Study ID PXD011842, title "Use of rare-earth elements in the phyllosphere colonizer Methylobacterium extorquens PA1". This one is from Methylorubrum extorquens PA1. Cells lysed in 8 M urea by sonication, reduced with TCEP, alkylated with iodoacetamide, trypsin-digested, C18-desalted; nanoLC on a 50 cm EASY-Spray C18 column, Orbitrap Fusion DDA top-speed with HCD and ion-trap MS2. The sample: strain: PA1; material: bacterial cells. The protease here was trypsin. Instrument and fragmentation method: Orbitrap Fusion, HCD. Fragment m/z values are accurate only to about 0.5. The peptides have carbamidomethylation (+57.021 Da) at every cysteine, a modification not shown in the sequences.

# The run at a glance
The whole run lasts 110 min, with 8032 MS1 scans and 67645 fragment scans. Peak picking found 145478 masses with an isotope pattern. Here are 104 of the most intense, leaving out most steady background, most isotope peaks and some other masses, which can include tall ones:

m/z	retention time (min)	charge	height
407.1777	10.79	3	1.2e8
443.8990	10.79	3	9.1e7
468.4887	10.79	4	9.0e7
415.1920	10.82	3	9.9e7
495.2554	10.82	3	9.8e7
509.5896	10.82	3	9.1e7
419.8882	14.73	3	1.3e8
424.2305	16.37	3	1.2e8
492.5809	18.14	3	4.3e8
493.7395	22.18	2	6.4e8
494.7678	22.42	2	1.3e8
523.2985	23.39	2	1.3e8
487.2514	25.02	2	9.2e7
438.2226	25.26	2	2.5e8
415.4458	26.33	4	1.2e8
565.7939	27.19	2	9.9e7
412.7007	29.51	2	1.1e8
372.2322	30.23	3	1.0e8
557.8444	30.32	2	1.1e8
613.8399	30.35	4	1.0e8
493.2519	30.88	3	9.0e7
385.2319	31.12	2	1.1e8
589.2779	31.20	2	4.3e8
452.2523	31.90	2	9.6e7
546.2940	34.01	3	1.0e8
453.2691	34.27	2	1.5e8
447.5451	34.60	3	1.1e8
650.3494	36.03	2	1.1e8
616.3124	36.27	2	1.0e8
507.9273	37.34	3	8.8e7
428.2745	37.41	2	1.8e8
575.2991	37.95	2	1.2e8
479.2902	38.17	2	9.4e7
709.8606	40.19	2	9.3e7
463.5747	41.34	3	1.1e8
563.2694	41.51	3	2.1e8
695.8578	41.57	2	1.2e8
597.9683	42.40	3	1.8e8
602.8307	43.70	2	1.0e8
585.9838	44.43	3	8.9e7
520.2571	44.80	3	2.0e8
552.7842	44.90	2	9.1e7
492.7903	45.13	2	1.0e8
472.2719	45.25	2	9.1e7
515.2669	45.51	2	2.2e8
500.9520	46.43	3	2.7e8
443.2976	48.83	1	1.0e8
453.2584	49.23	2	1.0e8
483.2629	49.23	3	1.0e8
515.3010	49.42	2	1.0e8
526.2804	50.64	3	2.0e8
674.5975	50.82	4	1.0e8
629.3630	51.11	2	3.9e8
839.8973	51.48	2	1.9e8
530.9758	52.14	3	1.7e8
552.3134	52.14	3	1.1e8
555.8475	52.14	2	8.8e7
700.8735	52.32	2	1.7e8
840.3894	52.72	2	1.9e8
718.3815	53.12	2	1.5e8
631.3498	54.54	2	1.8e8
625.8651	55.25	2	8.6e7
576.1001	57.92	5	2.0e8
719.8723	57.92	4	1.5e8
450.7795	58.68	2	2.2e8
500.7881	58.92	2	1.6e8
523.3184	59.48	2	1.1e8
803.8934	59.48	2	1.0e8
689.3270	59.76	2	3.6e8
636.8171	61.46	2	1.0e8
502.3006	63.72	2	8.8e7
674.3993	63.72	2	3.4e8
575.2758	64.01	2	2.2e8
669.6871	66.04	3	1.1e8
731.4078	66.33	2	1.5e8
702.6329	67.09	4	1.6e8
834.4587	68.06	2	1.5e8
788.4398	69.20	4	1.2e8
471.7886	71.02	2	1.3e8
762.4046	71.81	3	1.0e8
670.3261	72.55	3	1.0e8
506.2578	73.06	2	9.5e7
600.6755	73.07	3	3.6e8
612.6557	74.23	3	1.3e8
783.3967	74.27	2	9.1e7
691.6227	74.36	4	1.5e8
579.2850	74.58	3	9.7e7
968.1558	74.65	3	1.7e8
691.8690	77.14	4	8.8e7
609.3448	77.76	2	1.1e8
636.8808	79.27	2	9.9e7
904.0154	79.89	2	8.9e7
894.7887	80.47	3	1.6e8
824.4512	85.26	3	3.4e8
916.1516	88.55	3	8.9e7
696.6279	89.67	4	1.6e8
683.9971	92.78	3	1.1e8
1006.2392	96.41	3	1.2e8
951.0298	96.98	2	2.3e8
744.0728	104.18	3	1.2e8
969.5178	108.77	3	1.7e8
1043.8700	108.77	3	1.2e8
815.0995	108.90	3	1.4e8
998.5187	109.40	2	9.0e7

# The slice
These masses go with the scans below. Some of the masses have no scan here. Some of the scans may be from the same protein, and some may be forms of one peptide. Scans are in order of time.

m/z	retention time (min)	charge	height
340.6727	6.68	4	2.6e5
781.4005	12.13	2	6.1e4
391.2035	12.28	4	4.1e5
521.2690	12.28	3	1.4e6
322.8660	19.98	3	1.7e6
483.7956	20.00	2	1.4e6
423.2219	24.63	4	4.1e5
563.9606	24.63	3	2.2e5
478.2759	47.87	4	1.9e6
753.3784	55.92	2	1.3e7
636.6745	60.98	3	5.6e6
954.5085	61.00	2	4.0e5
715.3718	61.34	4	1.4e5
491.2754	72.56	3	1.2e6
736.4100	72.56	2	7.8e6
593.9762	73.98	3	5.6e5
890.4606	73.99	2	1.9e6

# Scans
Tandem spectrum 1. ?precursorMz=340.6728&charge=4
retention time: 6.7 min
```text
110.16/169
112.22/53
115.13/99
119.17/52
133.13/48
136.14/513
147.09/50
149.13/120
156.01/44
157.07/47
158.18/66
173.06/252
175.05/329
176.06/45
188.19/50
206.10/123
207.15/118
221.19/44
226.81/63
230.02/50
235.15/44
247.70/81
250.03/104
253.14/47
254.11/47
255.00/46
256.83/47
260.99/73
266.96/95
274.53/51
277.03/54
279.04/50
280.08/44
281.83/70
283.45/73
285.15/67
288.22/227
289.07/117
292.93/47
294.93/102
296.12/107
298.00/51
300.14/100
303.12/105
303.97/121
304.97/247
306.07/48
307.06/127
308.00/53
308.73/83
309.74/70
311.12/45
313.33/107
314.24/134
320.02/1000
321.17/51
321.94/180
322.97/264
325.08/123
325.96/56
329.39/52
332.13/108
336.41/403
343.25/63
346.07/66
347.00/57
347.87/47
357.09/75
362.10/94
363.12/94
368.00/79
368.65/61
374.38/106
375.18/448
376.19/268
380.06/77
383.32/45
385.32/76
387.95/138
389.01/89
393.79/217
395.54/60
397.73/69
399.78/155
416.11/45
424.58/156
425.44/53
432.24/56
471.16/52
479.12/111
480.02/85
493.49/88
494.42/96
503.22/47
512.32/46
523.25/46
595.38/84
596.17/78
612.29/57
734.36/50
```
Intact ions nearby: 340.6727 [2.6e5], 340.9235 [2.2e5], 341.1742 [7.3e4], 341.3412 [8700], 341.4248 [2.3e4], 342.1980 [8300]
Leading candidate: YRCDRPHSIR 99%
Labelled peaks: 110.16 -> Imm-H, 136.14 -> Imm-Y, 175.05 -> y1, 288.22 -> y2, 303.12 -> b2-17, 320.02 -> b2, 336.41 -> parent-18^4, 375.18 -> y3, 399.78 -> y9^3, 424.58 -> b6^2, 493.49 -> b7^2, 595.38 -> b4

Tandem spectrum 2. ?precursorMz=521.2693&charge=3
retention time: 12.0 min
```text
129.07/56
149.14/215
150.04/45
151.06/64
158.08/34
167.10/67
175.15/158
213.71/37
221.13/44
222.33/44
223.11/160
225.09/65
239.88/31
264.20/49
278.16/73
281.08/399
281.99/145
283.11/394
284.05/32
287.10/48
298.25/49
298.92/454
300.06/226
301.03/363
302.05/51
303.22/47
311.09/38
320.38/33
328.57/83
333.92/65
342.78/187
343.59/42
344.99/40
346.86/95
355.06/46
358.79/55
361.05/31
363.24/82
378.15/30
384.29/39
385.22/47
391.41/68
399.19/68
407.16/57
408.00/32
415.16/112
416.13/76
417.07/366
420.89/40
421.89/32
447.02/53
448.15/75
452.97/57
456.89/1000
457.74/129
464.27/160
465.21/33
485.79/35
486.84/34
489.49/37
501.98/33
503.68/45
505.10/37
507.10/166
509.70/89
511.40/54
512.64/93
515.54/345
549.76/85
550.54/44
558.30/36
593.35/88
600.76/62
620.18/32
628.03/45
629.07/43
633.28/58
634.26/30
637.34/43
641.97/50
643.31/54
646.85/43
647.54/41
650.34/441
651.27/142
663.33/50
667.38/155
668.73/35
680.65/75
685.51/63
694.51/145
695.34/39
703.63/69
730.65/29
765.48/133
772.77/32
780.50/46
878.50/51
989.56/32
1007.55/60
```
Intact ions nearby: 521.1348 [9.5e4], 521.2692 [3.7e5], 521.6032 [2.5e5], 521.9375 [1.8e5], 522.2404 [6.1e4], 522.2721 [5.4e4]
Leading candidate: IRREEIDGETTSR 99%
Labelled peaks: 175.15 -> y1, 342.78 -> b5^2, 363.24 -> y3, 456.89 -> b7^2, 464.27 -> y4, 465.21 -> y4 iso1, 515.54 -> parent-18^3, 549.76 -> b9^2, 593.35 -> y5, 650.34 -> y6, 651.27 -> y6 iso1, 667.38 -> b5-17, 694.51 -> b12^2, 765.48 -> y7, 878.50 -> y8, 1007.55 -> y9

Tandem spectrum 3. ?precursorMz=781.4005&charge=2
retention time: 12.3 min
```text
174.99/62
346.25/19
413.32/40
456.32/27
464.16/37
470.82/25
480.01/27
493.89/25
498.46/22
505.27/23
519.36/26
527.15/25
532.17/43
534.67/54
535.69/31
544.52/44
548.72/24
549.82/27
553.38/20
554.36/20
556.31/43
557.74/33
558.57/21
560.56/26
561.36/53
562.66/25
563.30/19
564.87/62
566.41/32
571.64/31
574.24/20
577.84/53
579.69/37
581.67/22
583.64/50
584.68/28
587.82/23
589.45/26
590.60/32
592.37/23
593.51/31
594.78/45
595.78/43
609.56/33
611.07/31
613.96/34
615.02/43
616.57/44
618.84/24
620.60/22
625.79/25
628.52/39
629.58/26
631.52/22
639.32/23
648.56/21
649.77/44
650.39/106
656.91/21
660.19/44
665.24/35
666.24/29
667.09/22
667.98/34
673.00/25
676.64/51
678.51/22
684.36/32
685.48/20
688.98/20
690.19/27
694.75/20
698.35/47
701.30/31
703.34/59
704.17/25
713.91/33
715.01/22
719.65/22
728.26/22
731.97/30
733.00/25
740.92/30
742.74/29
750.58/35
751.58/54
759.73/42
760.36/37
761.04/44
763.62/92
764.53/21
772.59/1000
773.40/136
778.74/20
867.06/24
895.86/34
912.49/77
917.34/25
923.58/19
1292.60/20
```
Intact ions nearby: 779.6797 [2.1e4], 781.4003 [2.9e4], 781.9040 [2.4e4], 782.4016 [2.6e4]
Same neutral mass as scan 2, in a different charge state and at about the same time. The peaks in common include scan 2's y1, y4 and y6.
Leading candidate: IRREEIDGETTSR 95%
Labelled peaks: 174.99 -> y1, 346.25 -> y3-17, 464.16 -> y4, 650.39 -> y6, 684.36 -> b5, 772.59 -> parent-18^2, 912.49 -> b7, 1292.60 -> y11

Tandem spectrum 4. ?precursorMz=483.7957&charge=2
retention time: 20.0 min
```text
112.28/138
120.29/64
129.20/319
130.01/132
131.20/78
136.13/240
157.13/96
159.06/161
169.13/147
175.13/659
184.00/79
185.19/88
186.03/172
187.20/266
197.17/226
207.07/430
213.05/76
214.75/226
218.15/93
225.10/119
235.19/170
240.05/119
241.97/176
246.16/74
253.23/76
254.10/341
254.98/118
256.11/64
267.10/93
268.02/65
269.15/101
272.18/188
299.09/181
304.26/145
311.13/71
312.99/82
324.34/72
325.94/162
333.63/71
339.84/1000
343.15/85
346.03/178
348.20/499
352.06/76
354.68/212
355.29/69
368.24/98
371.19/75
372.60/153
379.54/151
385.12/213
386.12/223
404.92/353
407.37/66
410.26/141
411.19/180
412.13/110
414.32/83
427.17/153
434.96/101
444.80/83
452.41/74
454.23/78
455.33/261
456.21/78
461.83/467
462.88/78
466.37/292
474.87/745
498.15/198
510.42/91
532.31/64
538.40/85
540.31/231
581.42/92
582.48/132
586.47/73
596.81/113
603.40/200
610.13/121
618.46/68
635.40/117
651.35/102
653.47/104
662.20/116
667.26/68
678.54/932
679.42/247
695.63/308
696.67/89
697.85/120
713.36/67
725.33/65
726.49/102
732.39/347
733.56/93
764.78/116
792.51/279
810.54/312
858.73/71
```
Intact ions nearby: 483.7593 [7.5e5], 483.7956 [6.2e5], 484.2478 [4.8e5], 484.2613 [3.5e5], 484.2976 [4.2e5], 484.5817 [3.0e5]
Leading candidate: GTLPGRPLR 98%
Labelled peaks: 157.13 -> y1-18, 159.06 -> b2, 175.13 -> y1, 254.10 -> b3-18, 272.18 -> b3, 348.20 -> y6^2, 368.24 -> y3-17, 404.92 -> y7^2, 455.33 -> y8^2, 474.87 -> parent-18^2, 581.42 -> y5-17, 695.63 -> y6, 696.67 -> y6 iso1, 792.51 -> b8

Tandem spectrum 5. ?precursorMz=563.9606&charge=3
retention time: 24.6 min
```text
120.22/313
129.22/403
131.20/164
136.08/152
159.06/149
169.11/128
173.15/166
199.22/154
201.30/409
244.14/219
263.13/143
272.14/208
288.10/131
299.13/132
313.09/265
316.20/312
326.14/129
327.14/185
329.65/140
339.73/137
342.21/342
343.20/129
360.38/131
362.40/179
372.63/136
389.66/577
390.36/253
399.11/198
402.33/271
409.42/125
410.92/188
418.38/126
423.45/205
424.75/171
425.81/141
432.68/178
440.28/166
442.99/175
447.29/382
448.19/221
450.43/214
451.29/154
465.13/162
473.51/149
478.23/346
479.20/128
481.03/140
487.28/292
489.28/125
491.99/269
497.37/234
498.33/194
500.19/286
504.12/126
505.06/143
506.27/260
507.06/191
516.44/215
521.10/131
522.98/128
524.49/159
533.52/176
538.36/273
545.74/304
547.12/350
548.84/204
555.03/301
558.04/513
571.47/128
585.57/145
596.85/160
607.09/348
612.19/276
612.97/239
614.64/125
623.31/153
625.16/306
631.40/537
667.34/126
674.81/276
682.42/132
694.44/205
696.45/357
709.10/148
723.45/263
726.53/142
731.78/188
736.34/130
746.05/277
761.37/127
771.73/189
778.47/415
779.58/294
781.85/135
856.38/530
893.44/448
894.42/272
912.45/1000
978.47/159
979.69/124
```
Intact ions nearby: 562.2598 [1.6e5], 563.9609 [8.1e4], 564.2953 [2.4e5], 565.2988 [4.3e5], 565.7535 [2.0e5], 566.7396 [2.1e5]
Leading candidate: GGARPVSATDFNDRVK 99%
Labelled peaks: 120.22 -> Imm-F, 316.20 -> y5^2, 342.21 -> b4, 402.33 -> y3, 447.29 -> y7^2, 533.52 -> y9^2, 538.36 -> b6, 558.04 -> parent-18^3, 631.40 -> y5, 674.81 -> y12^2, 696.45 -> b8, 761.37 -> y6-17, 778.47 -> y6, 893.44 -> y7, 894.42 -> y7 iso1, 912.45 -> b10

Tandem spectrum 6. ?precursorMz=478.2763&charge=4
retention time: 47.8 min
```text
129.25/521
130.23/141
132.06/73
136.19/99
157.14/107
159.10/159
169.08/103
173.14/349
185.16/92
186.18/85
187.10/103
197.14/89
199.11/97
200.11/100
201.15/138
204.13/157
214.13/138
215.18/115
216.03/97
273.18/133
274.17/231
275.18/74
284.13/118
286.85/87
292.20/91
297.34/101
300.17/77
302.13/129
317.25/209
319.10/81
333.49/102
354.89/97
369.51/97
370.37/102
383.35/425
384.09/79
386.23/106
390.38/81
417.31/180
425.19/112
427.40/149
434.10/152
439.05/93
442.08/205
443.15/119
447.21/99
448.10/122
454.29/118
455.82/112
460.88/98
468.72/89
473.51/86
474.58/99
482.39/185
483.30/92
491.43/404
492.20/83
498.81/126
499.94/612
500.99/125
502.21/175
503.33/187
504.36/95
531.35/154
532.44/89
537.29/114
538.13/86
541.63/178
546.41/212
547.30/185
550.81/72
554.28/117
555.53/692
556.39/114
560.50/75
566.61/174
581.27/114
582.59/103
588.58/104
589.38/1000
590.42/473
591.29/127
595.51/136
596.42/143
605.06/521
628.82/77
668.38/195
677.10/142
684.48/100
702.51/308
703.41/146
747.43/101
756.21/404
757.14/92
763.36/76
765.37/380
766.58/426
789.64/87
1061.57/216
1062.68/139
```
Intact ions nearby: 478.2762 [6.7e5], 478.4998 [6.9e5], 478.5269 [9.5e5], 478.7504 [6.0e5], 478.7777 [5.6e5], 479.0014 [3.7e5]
Leading candidate: GRPKDLVSGAQVLSGQLGK 99%
Labelled peaks: 197.14 -> b2-17, 204.13 -> y2, 214.13 -> b2, 300.17 -> y3-17, 317.25 -> y3, 384.09 -> b7^2, 427.40 -> b8^2 or y4-18, 455.82 -> b9^2, 491.43 -> b10^2, 537.29 -> b5-17, 554.28 -> b5, 555.53 -> b11^2, 589.38 -> y6, 590.42 -> y6 iso1, 605.06 -> b12^2, 684.48 -> y7-18, 702.51 -> y7, 703.41 -> y7 iso1, 766.58 -> b7

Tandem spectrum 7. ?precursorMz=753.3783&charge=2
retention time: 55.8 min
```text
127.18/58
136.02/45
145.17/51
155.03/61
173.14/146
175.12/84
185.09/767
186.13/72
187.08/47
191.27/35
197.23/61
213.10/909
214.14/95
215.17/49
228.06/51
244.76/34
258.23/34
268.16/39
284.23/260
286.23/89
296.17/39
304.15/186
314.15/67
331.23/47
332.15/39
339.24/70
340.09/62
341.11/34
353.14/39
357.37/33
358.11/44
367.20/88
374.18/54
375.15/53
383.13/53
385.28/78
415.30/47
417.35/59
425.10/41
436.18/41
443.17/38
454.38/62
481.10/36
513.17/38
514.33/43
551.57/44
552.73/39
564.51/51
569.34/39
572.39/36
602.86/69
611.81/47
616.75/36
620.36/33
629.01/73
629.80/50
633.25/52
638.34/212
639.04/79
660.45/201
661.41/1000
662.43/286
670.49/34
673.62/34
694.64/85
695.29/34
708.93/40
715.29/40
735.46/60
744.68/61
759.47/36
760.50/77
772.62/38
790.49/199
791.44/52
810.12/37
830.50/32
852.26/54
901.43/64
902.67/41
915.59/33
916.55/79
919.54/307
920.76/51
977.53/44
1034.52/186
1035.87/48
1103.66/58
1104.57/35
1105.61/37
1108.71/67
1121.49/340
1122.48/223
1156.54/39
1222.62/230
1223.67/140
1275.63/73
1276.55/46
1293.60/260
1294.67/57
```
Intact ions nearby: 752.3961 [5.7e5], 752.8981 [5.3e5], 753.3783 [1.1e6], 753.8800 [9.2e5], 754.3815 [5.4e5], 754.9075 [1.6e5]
Leading candidate: VLATSDEEPFIER 99%
Labelled peaks: 175.12 -> y1, 185.09 -> a2, 213.10 -> b2, 284.23 -> b3, 286.23 -> y2-18, 304.15 -> y2, 357.37 -> a4, 367.20 -> b4-18, 385.28 -> b4, 417.35 -> y3, 454.38 -> b5-18, 569.34 -> b6-18, 638.34 -> y11-18^2, 661.41 -> y5, 662.43 -> y5 iso1, 790.49 -> y6, 791.44 -> y6 iso1, 901.43 -> y7-18, 919.54 -> y7, 1034.52 -> y8, 1121.49 -> y9, 1122.48 -> y9 iso1, 1222.62 -> y10, 1223.67 -> y10 iso1, 1275.63 -> y11-18, 1293.60 -> y11, 1294.67 -> y11 iso1

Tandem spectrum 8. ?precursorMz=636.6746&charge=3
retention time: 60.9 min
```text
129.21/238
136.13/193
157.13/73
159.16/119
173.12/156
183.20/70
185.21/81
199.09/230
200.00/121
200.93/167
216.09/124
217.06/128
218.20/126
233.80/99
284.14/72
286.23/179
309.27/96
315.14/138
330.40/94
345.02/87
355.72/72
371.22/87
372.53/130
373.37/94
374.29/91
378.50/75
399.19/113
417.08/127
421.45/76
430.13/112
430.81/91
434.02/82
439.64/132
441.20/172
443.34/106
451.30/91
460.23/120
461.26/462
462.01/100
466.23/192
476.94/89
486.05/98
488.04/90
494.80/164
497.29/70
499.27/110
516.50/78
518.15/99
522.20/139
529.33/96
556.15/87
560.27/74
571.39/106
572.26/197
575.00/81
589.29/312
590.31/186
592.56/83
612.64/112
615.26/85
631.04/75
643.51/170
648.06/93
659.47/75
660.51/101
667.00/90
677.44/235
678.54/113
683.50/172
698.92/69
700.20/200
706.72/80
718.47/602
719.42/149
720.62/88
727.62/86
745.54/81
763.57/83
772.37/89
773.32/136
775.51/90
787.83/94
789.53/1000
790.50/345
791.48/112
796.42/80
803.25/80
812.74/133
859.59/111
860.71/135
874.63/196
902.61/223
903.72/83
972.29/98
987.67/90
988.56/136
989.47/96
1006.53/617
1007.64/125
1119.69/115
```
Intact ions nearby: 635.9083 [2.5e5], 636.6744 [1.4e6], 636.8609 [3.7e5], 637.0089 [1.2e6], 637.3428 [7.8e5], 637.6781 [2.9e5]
Leading candidate: KAYNLSLSELAEQSGVAK 99%
Labelled peaks: 136.13 -> Imm-Y, 183.20 -> b2-17, 460.23 -> b4-17, 461.26 -> y5, 516.50 -> y10^2, 571.39 -> y6-18, 589.29 -> y6, 631.04 -> parent-18^3, 659.47 -> b6-18, 677.44 -> b6, 678.54 -> b6 iso1, 718.47 -> y7, 719.42 -> y7 iso1, 789.53 -> y8, 796.42 -> b15^2, 902.61 -> y9, 903.72 -> y9 iso1, 1006.53 -> b9, 1007.64 -> b9 iso1, 1119.69 -> b10

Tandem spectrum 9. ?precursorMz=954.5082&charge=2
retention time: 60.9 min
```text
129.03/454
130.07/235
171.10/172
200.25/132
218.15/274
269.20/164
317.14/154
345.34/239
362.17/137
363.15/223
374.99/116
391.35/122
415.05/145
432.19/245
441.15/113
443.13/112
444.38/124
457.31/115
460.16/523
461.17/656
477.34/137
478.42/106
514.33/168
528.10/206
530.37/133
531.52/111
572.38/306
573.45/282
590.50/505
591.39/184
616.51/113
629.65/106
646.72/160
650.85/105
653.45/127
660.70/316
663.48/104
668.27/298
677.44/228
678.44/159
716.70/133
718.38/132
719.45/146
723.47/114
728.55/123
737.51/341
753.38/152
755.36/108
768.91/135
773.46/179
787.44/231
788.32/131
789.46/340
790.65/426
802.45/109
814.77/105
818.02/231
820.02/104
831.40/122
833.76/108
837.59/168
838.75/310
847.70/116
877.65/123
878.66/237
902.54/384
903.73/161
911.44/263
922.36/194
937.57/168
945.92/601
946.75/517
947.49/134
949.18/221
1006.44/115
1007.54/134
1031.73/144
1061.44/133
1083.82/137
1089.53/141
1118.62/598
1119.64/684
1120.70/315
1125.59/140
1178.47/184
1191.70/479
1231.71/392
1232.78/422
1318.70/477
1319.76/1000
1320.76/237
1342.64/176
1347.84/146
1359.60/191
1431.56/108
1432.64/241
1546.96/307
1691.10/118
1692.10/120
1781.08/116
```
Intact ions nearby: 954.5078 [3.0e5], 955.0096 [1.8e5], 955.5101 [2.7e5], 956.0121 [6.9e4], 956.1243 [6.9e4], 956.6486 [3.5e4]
Same neutral mass as scan 8, at another charge and at about the same time. Recurring here: that scan's b6, b9, b10, y5, y7, y8 and y9.
Leading candidate: KAYNLSLSELAEQSGVAK 99%
Labelled peaks: 200.25 -> b2, 218.15 -> y2, 317.14 -> y3, 363.15 -> b3, 460.16 -> b4-17, 461.17 -> y5, 477.34 -> b4, 572.38 -> b5-18, 590.50 -> b5, 591.39 -> b5 iso1, 616.51 -> y12^2, 677.44 -> b6, 716.70 -> y14^2, 718.38 -> y7, 773.46 -> b7-17, 789.46 -> y8, 790.65 -> b7, 877.65 -> b8, 902.54 -> y9, 903.73 -> y9 iso1, 945.92 -> parent-18^2, 1006.44 -> b9, 1031.73 -> y10, 1118.62 -> y11, 1119.64 -> b10, 1120.70 -> b10 iso1, 1231.71 -> y12, 1318.70 -> y13, 1319.76 -> b12, 1320.76 -> b12 iso1

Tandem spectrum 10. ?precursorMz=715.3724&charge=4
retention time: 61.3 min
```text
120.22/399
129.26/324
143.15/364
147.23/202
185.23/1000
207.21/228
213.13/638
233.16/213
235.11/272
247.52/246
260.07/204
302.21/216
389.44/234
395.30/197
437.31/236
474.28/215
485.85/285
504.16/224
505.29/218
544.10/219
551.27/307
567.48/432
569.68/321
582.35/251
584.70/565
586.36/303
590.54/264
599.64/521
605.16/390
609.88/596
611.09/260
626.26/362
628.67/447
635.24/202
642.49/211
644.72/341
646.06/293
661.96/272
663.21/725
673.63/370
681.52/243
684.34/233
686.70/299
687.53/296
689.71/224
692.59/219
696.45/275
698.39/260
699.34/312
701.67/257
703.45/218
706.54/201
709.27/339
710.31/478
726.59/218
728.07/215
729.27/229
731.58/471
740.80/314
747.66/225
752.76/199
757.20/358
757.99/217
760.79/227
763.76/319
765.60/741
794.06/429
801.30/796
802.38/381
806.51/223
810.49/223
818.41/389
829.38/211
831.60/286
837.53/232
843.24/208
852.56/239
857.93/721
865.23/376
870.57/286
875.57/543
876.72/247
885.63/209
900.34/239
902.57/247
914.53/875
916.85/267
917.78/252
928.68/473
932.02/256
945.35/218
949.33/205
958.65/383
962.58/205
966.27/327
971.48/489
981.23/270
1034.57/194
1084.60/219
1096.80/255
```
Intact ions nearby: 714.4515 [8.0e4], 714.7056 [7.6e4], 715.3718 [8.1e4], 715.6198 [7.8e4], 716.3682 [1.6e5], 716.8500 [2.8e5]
Leading candidate: no confident match

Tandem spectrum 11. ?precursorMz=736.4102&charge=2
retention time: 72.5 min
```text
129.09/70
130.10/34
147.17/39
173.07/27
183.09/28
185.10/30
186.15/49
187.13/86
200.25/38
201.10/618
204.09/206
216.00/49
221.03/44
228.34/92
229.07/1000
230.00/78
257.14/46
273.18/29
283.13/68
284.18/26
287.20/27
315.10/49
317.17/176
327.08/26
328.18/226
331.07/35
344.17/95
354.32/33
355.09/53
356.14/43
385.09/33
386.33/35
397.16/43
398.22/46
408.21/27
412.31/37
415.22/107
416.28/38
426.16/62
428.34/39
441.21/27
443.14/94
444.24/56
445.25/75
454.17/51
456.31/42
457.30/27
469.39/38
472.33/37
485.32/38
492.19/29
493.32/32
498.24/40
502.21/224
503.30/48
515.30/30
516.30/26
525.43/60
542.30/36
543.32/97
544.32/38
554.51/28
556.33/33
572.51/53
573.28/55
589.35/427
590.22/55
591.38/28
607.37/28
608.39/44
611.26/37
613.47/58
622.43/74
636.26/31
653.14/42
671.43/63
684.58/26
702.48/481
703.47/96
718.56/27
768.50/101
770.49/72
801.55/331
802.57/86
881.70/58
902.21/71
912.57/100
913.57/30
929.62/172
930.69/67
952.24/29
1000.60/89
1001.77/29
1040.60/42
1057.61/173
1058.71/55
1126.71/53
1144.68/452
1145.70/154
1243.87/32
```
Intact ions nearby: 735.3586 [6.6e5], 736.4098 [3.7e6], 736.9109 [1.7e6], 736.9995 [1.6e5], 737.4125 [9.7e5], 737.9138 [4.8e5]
Relative to scan 6, this peptide measures about 438.27 Da lighter. The peaks in common include that scan's y2, y3, y6 and y7. Moved by the same mass: scan 6's b7 to 328.18 (b3 here).
Leading candidate: DLVSGAQVLSGQLGK 99%
Labelled peaks: 129.09 -> y1-18, 147.17 -> y1, 186.15 -> y2-18, 187.13 -> y2-17, 201.10 -> a2, 204.09 -> y2, 229.07 -> b2, 317.17 -> y3, 328.18 -> b3, 397.16 -> b4-18, 415.22 -> b4, 416.28 -> b4 iso1, 428.34 -> y4-17, 445.25 -> y4, 454.17 -> b5-18, 472.33 -> b5, 485.32 -> y5-17, 502.21 -> y5, 503.30 -> y5 iso1, 515.30 -> a6, 543.32 -> b6, 544.32 -> b6 iso1, 589.35 -> y6, 590.22 -> y6 iso1, 671.43 -> b7, 702.48 -> y7, 703.47 -> y7 iso1, 770.49 -> b8, 801.55 -> y8, 802.57 -> y8 iso1, 912.57 -> y9-17, 913.57 -> y9-17 iso1, 929.62 -> y9, 930.69 -> y9 iso1, 1000.60 -> y10, 1001.77 -> y10 iso1, 1040.60 -> y11-17, 1057.61 -> y11, 1058.71 -> y11 iso1, 1126.71 -> y12-18, 1144.68 -> y12, 1145.70 -> y12 iso1

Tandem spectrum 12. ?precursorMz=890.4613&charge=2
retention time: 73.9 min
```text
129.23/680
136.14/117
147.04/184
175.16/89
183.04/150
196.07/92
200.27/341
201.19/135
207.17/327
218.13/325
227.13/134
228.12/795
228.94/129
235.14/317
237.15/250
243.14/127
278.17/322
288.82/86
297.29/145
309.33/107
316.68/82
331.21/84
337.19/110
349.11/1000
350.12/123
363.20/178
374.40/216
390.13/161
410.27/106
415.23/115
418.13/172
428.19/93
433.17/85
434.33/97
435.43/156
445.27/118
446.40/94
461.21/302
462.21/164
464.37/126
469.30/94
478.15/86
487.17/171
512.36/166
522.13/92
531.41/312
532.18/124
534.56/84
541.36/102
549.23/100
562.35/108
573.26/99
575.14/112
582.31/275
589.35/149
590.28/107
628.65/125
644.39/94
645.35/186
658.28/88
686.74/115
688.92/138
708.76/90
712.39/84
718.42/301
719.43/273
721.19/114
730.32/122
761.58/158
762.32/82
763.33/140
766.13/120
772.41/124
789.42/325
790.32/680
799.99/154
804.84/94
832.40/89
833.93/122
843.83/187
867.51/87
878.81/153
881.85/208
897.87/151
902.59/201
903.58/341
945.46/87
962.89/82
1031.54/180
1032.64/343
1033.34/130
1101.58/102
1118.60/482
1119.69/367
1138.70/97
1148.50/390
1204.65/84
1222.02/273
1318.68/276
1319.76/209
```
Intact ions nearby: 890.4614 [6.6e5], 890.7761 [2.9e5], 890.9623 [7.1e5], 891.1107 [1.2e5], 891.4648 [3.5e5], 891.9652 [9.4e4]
Compared with scan 9, the neutral mass is about 128.09 Da lighter. Recurring here: scan 9's y2, y5, y7, y8, y9, y10, y11 and y13. Moved by the same mass: that scan's b3 to 235.14 (b2 here), b4 to 349.11 (b3 here), b5 to 462.21 (b4 here), b6 to 549.23 (b5 here).
Leading candidate: AYNLSLSELAEQSGVAK 99%
Labelled peaks: 136.14 -> Imm-Y, 147.04 -> y1, 207.17 -> a2, 218.13 -> y2, 235.14 -> b2, 331.21 -> b3-18, 349.11 -> b3, 350.12 -> b3 iso1, 374.40 -> y4, 434.33 -> a4, 445.27 -> b4-17, 461.21 -> y5, 462.21 -> b4, 549.23 -> b5, 589.35 -> y6, 644.39 -> b6-18, 645.35 -> b6-17, 718.42 -> y7, 772.41 -> y8-17, 789.42 -> y8, 902.59 -> y9, 1031.54 -> y10, 1101.58 -> y11-17, 1118.60 -> y11, 1119.69 -> y11 iso1, 1318.68 -> y13

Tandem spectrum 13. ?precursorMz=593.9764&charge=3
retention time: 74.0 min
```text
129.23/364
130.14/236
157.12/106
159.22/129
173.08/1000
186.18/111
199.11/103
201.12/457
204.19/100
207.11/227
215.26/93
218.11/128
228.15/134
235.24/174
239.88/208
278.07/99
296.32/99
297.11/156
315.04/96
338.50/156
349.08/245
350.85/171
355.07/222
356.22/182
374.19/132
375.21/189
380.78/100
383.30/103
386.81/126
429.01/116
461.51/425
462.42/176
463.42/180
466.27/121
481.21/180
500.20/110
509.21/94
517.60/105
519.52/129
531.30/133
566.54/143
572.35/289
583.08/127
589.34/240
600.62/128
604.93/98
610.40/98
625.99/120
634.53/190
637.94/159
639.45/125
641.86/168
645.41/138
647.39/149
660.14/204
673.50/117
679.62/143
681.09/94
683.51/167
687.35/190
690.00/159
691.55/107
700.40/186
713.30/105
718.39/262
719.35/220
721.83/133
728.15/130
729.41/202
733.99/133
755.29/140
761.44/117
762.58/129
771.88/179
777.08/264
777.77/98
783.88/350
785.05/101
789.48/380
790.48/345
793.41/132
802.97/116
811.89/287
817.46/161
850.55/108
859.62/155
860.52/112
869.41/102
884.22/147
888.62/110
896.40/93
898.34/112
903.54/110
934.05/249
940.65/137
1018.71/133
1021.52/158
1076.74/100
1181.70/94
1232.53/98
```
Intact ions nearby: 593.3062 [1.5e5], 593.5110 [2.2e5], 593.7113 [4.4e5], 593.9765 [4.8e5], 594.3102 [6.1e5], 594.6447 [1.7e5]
The same neutral mass as scan 12, at another charge and at about the same time. Shared peaks include that scan's b3, y2, y4, y5, y6, y7 and y8.
Leading candidate: AYNLSLSELAEQSGVAK 99%
Labelled peaks: 129.23 -> y1-18, 201.12 -> y2-17, 207.11 -> a2, 218.11 -> y2, 349.08 -> b3, 374.19 -> y4, 461.51 -> y5, 462.42 -> y5 iso1, 531.30 -> b5-18, 572.35 -> y6-17, 589.34 -> y6, 700.40 -> y7-18, 718.39 -> y7, 789.48 -> y8, 817.46 -> b16^2

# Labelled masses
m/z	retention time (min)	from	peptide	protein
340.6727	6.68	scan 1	YRCDRPHSIR	Helix-turn-helix transcriptional regulator (A0A1S1P4R0)
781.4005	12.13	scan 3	IRREEIDGETTSR	Lipoprotein (A0A1P8QSJ1)
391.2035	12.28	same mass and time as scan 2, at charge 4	IRREEIDGETTSR	Lipoprotein (A0A1P8QSJ1)
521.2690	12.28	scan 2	IRREEIDGETTSR	Lipoprotein (A0A1P8QSJ1)
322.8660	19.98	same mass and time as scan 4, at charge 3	GTLPGRPLR	Lipoprotein (A0A1P8QSJ1)
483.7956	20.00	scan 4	GTLPGRPLR	Lipoprotein (A0A1P8QSJ1)
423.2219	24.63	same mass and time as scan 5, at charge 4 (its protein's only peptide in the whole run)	GGARPVSATDFNDRVK	Uncharacterized protein (A0A2N9APE9) (rests on one peptide)
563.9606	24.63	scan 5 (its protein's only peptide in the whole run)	GGARPVSATDFNDRVK	Uncharacterized protein (A0A2N9APE9) (rests on one peptide)
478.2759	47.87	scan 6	GRPKDLVSGAQVLSGQLGK	Helix-turn-helix transcriptional regulator (A0A1S1P4R0)
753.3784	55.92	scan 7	VLATSDEEPFIER	Helix-turn-helix transcriptional regulator (A0A1S1P4R0)
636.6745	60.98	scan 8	KAYNLSLSELAEQSGVAK	Helix-turn-helix transcriptional regulator (A0A1S1P4R0)
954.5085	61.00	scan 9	KAYNLSLSELAEQSGVAK	Helix-turn-helix transcriptional regulator (A0A1S1P4R0)
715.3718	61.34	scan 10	unknown	-
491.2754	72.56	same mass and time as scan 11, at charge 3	DLVSGAQVLSGQLGK	Helix-turn-helix transcriptional regulator (A0A1S1P4R0)
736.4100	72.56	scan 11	DLVSGAQVLSGQLGK	Helix-turn-helix transcriptional regulator (A0A1S1P4R0)
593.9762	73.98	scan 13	AYNLSLSELAEQSGVAK	Helix-turn-helix transcriptional regulator (A0A1S1P4R0)
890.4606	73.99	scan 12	AYNLSLSELAEQSGVAK	Helix-turn-helix transcriptional regulator (A0A1S1P4R0)

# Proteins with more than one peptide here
- Scans 1, 6, 7, 8, 9, 11, 12 and 13: 6 peptides of Helix-turn-helix transcriptional regulator (BK022_13645, A0A1S1P4R0, Methylorubrum extorquens). These scans cover residues 11-29, 36-53, 85-97 and 179-188 of its 209 residues.
- Scans 2, 3 and 4: 2 peptides of Lipoprotein (KEC54_17305, A0A1P8QSJ1, Methylorubrum extorquens). These scans cover residues 43-51 and 90-102 of its 124 residues.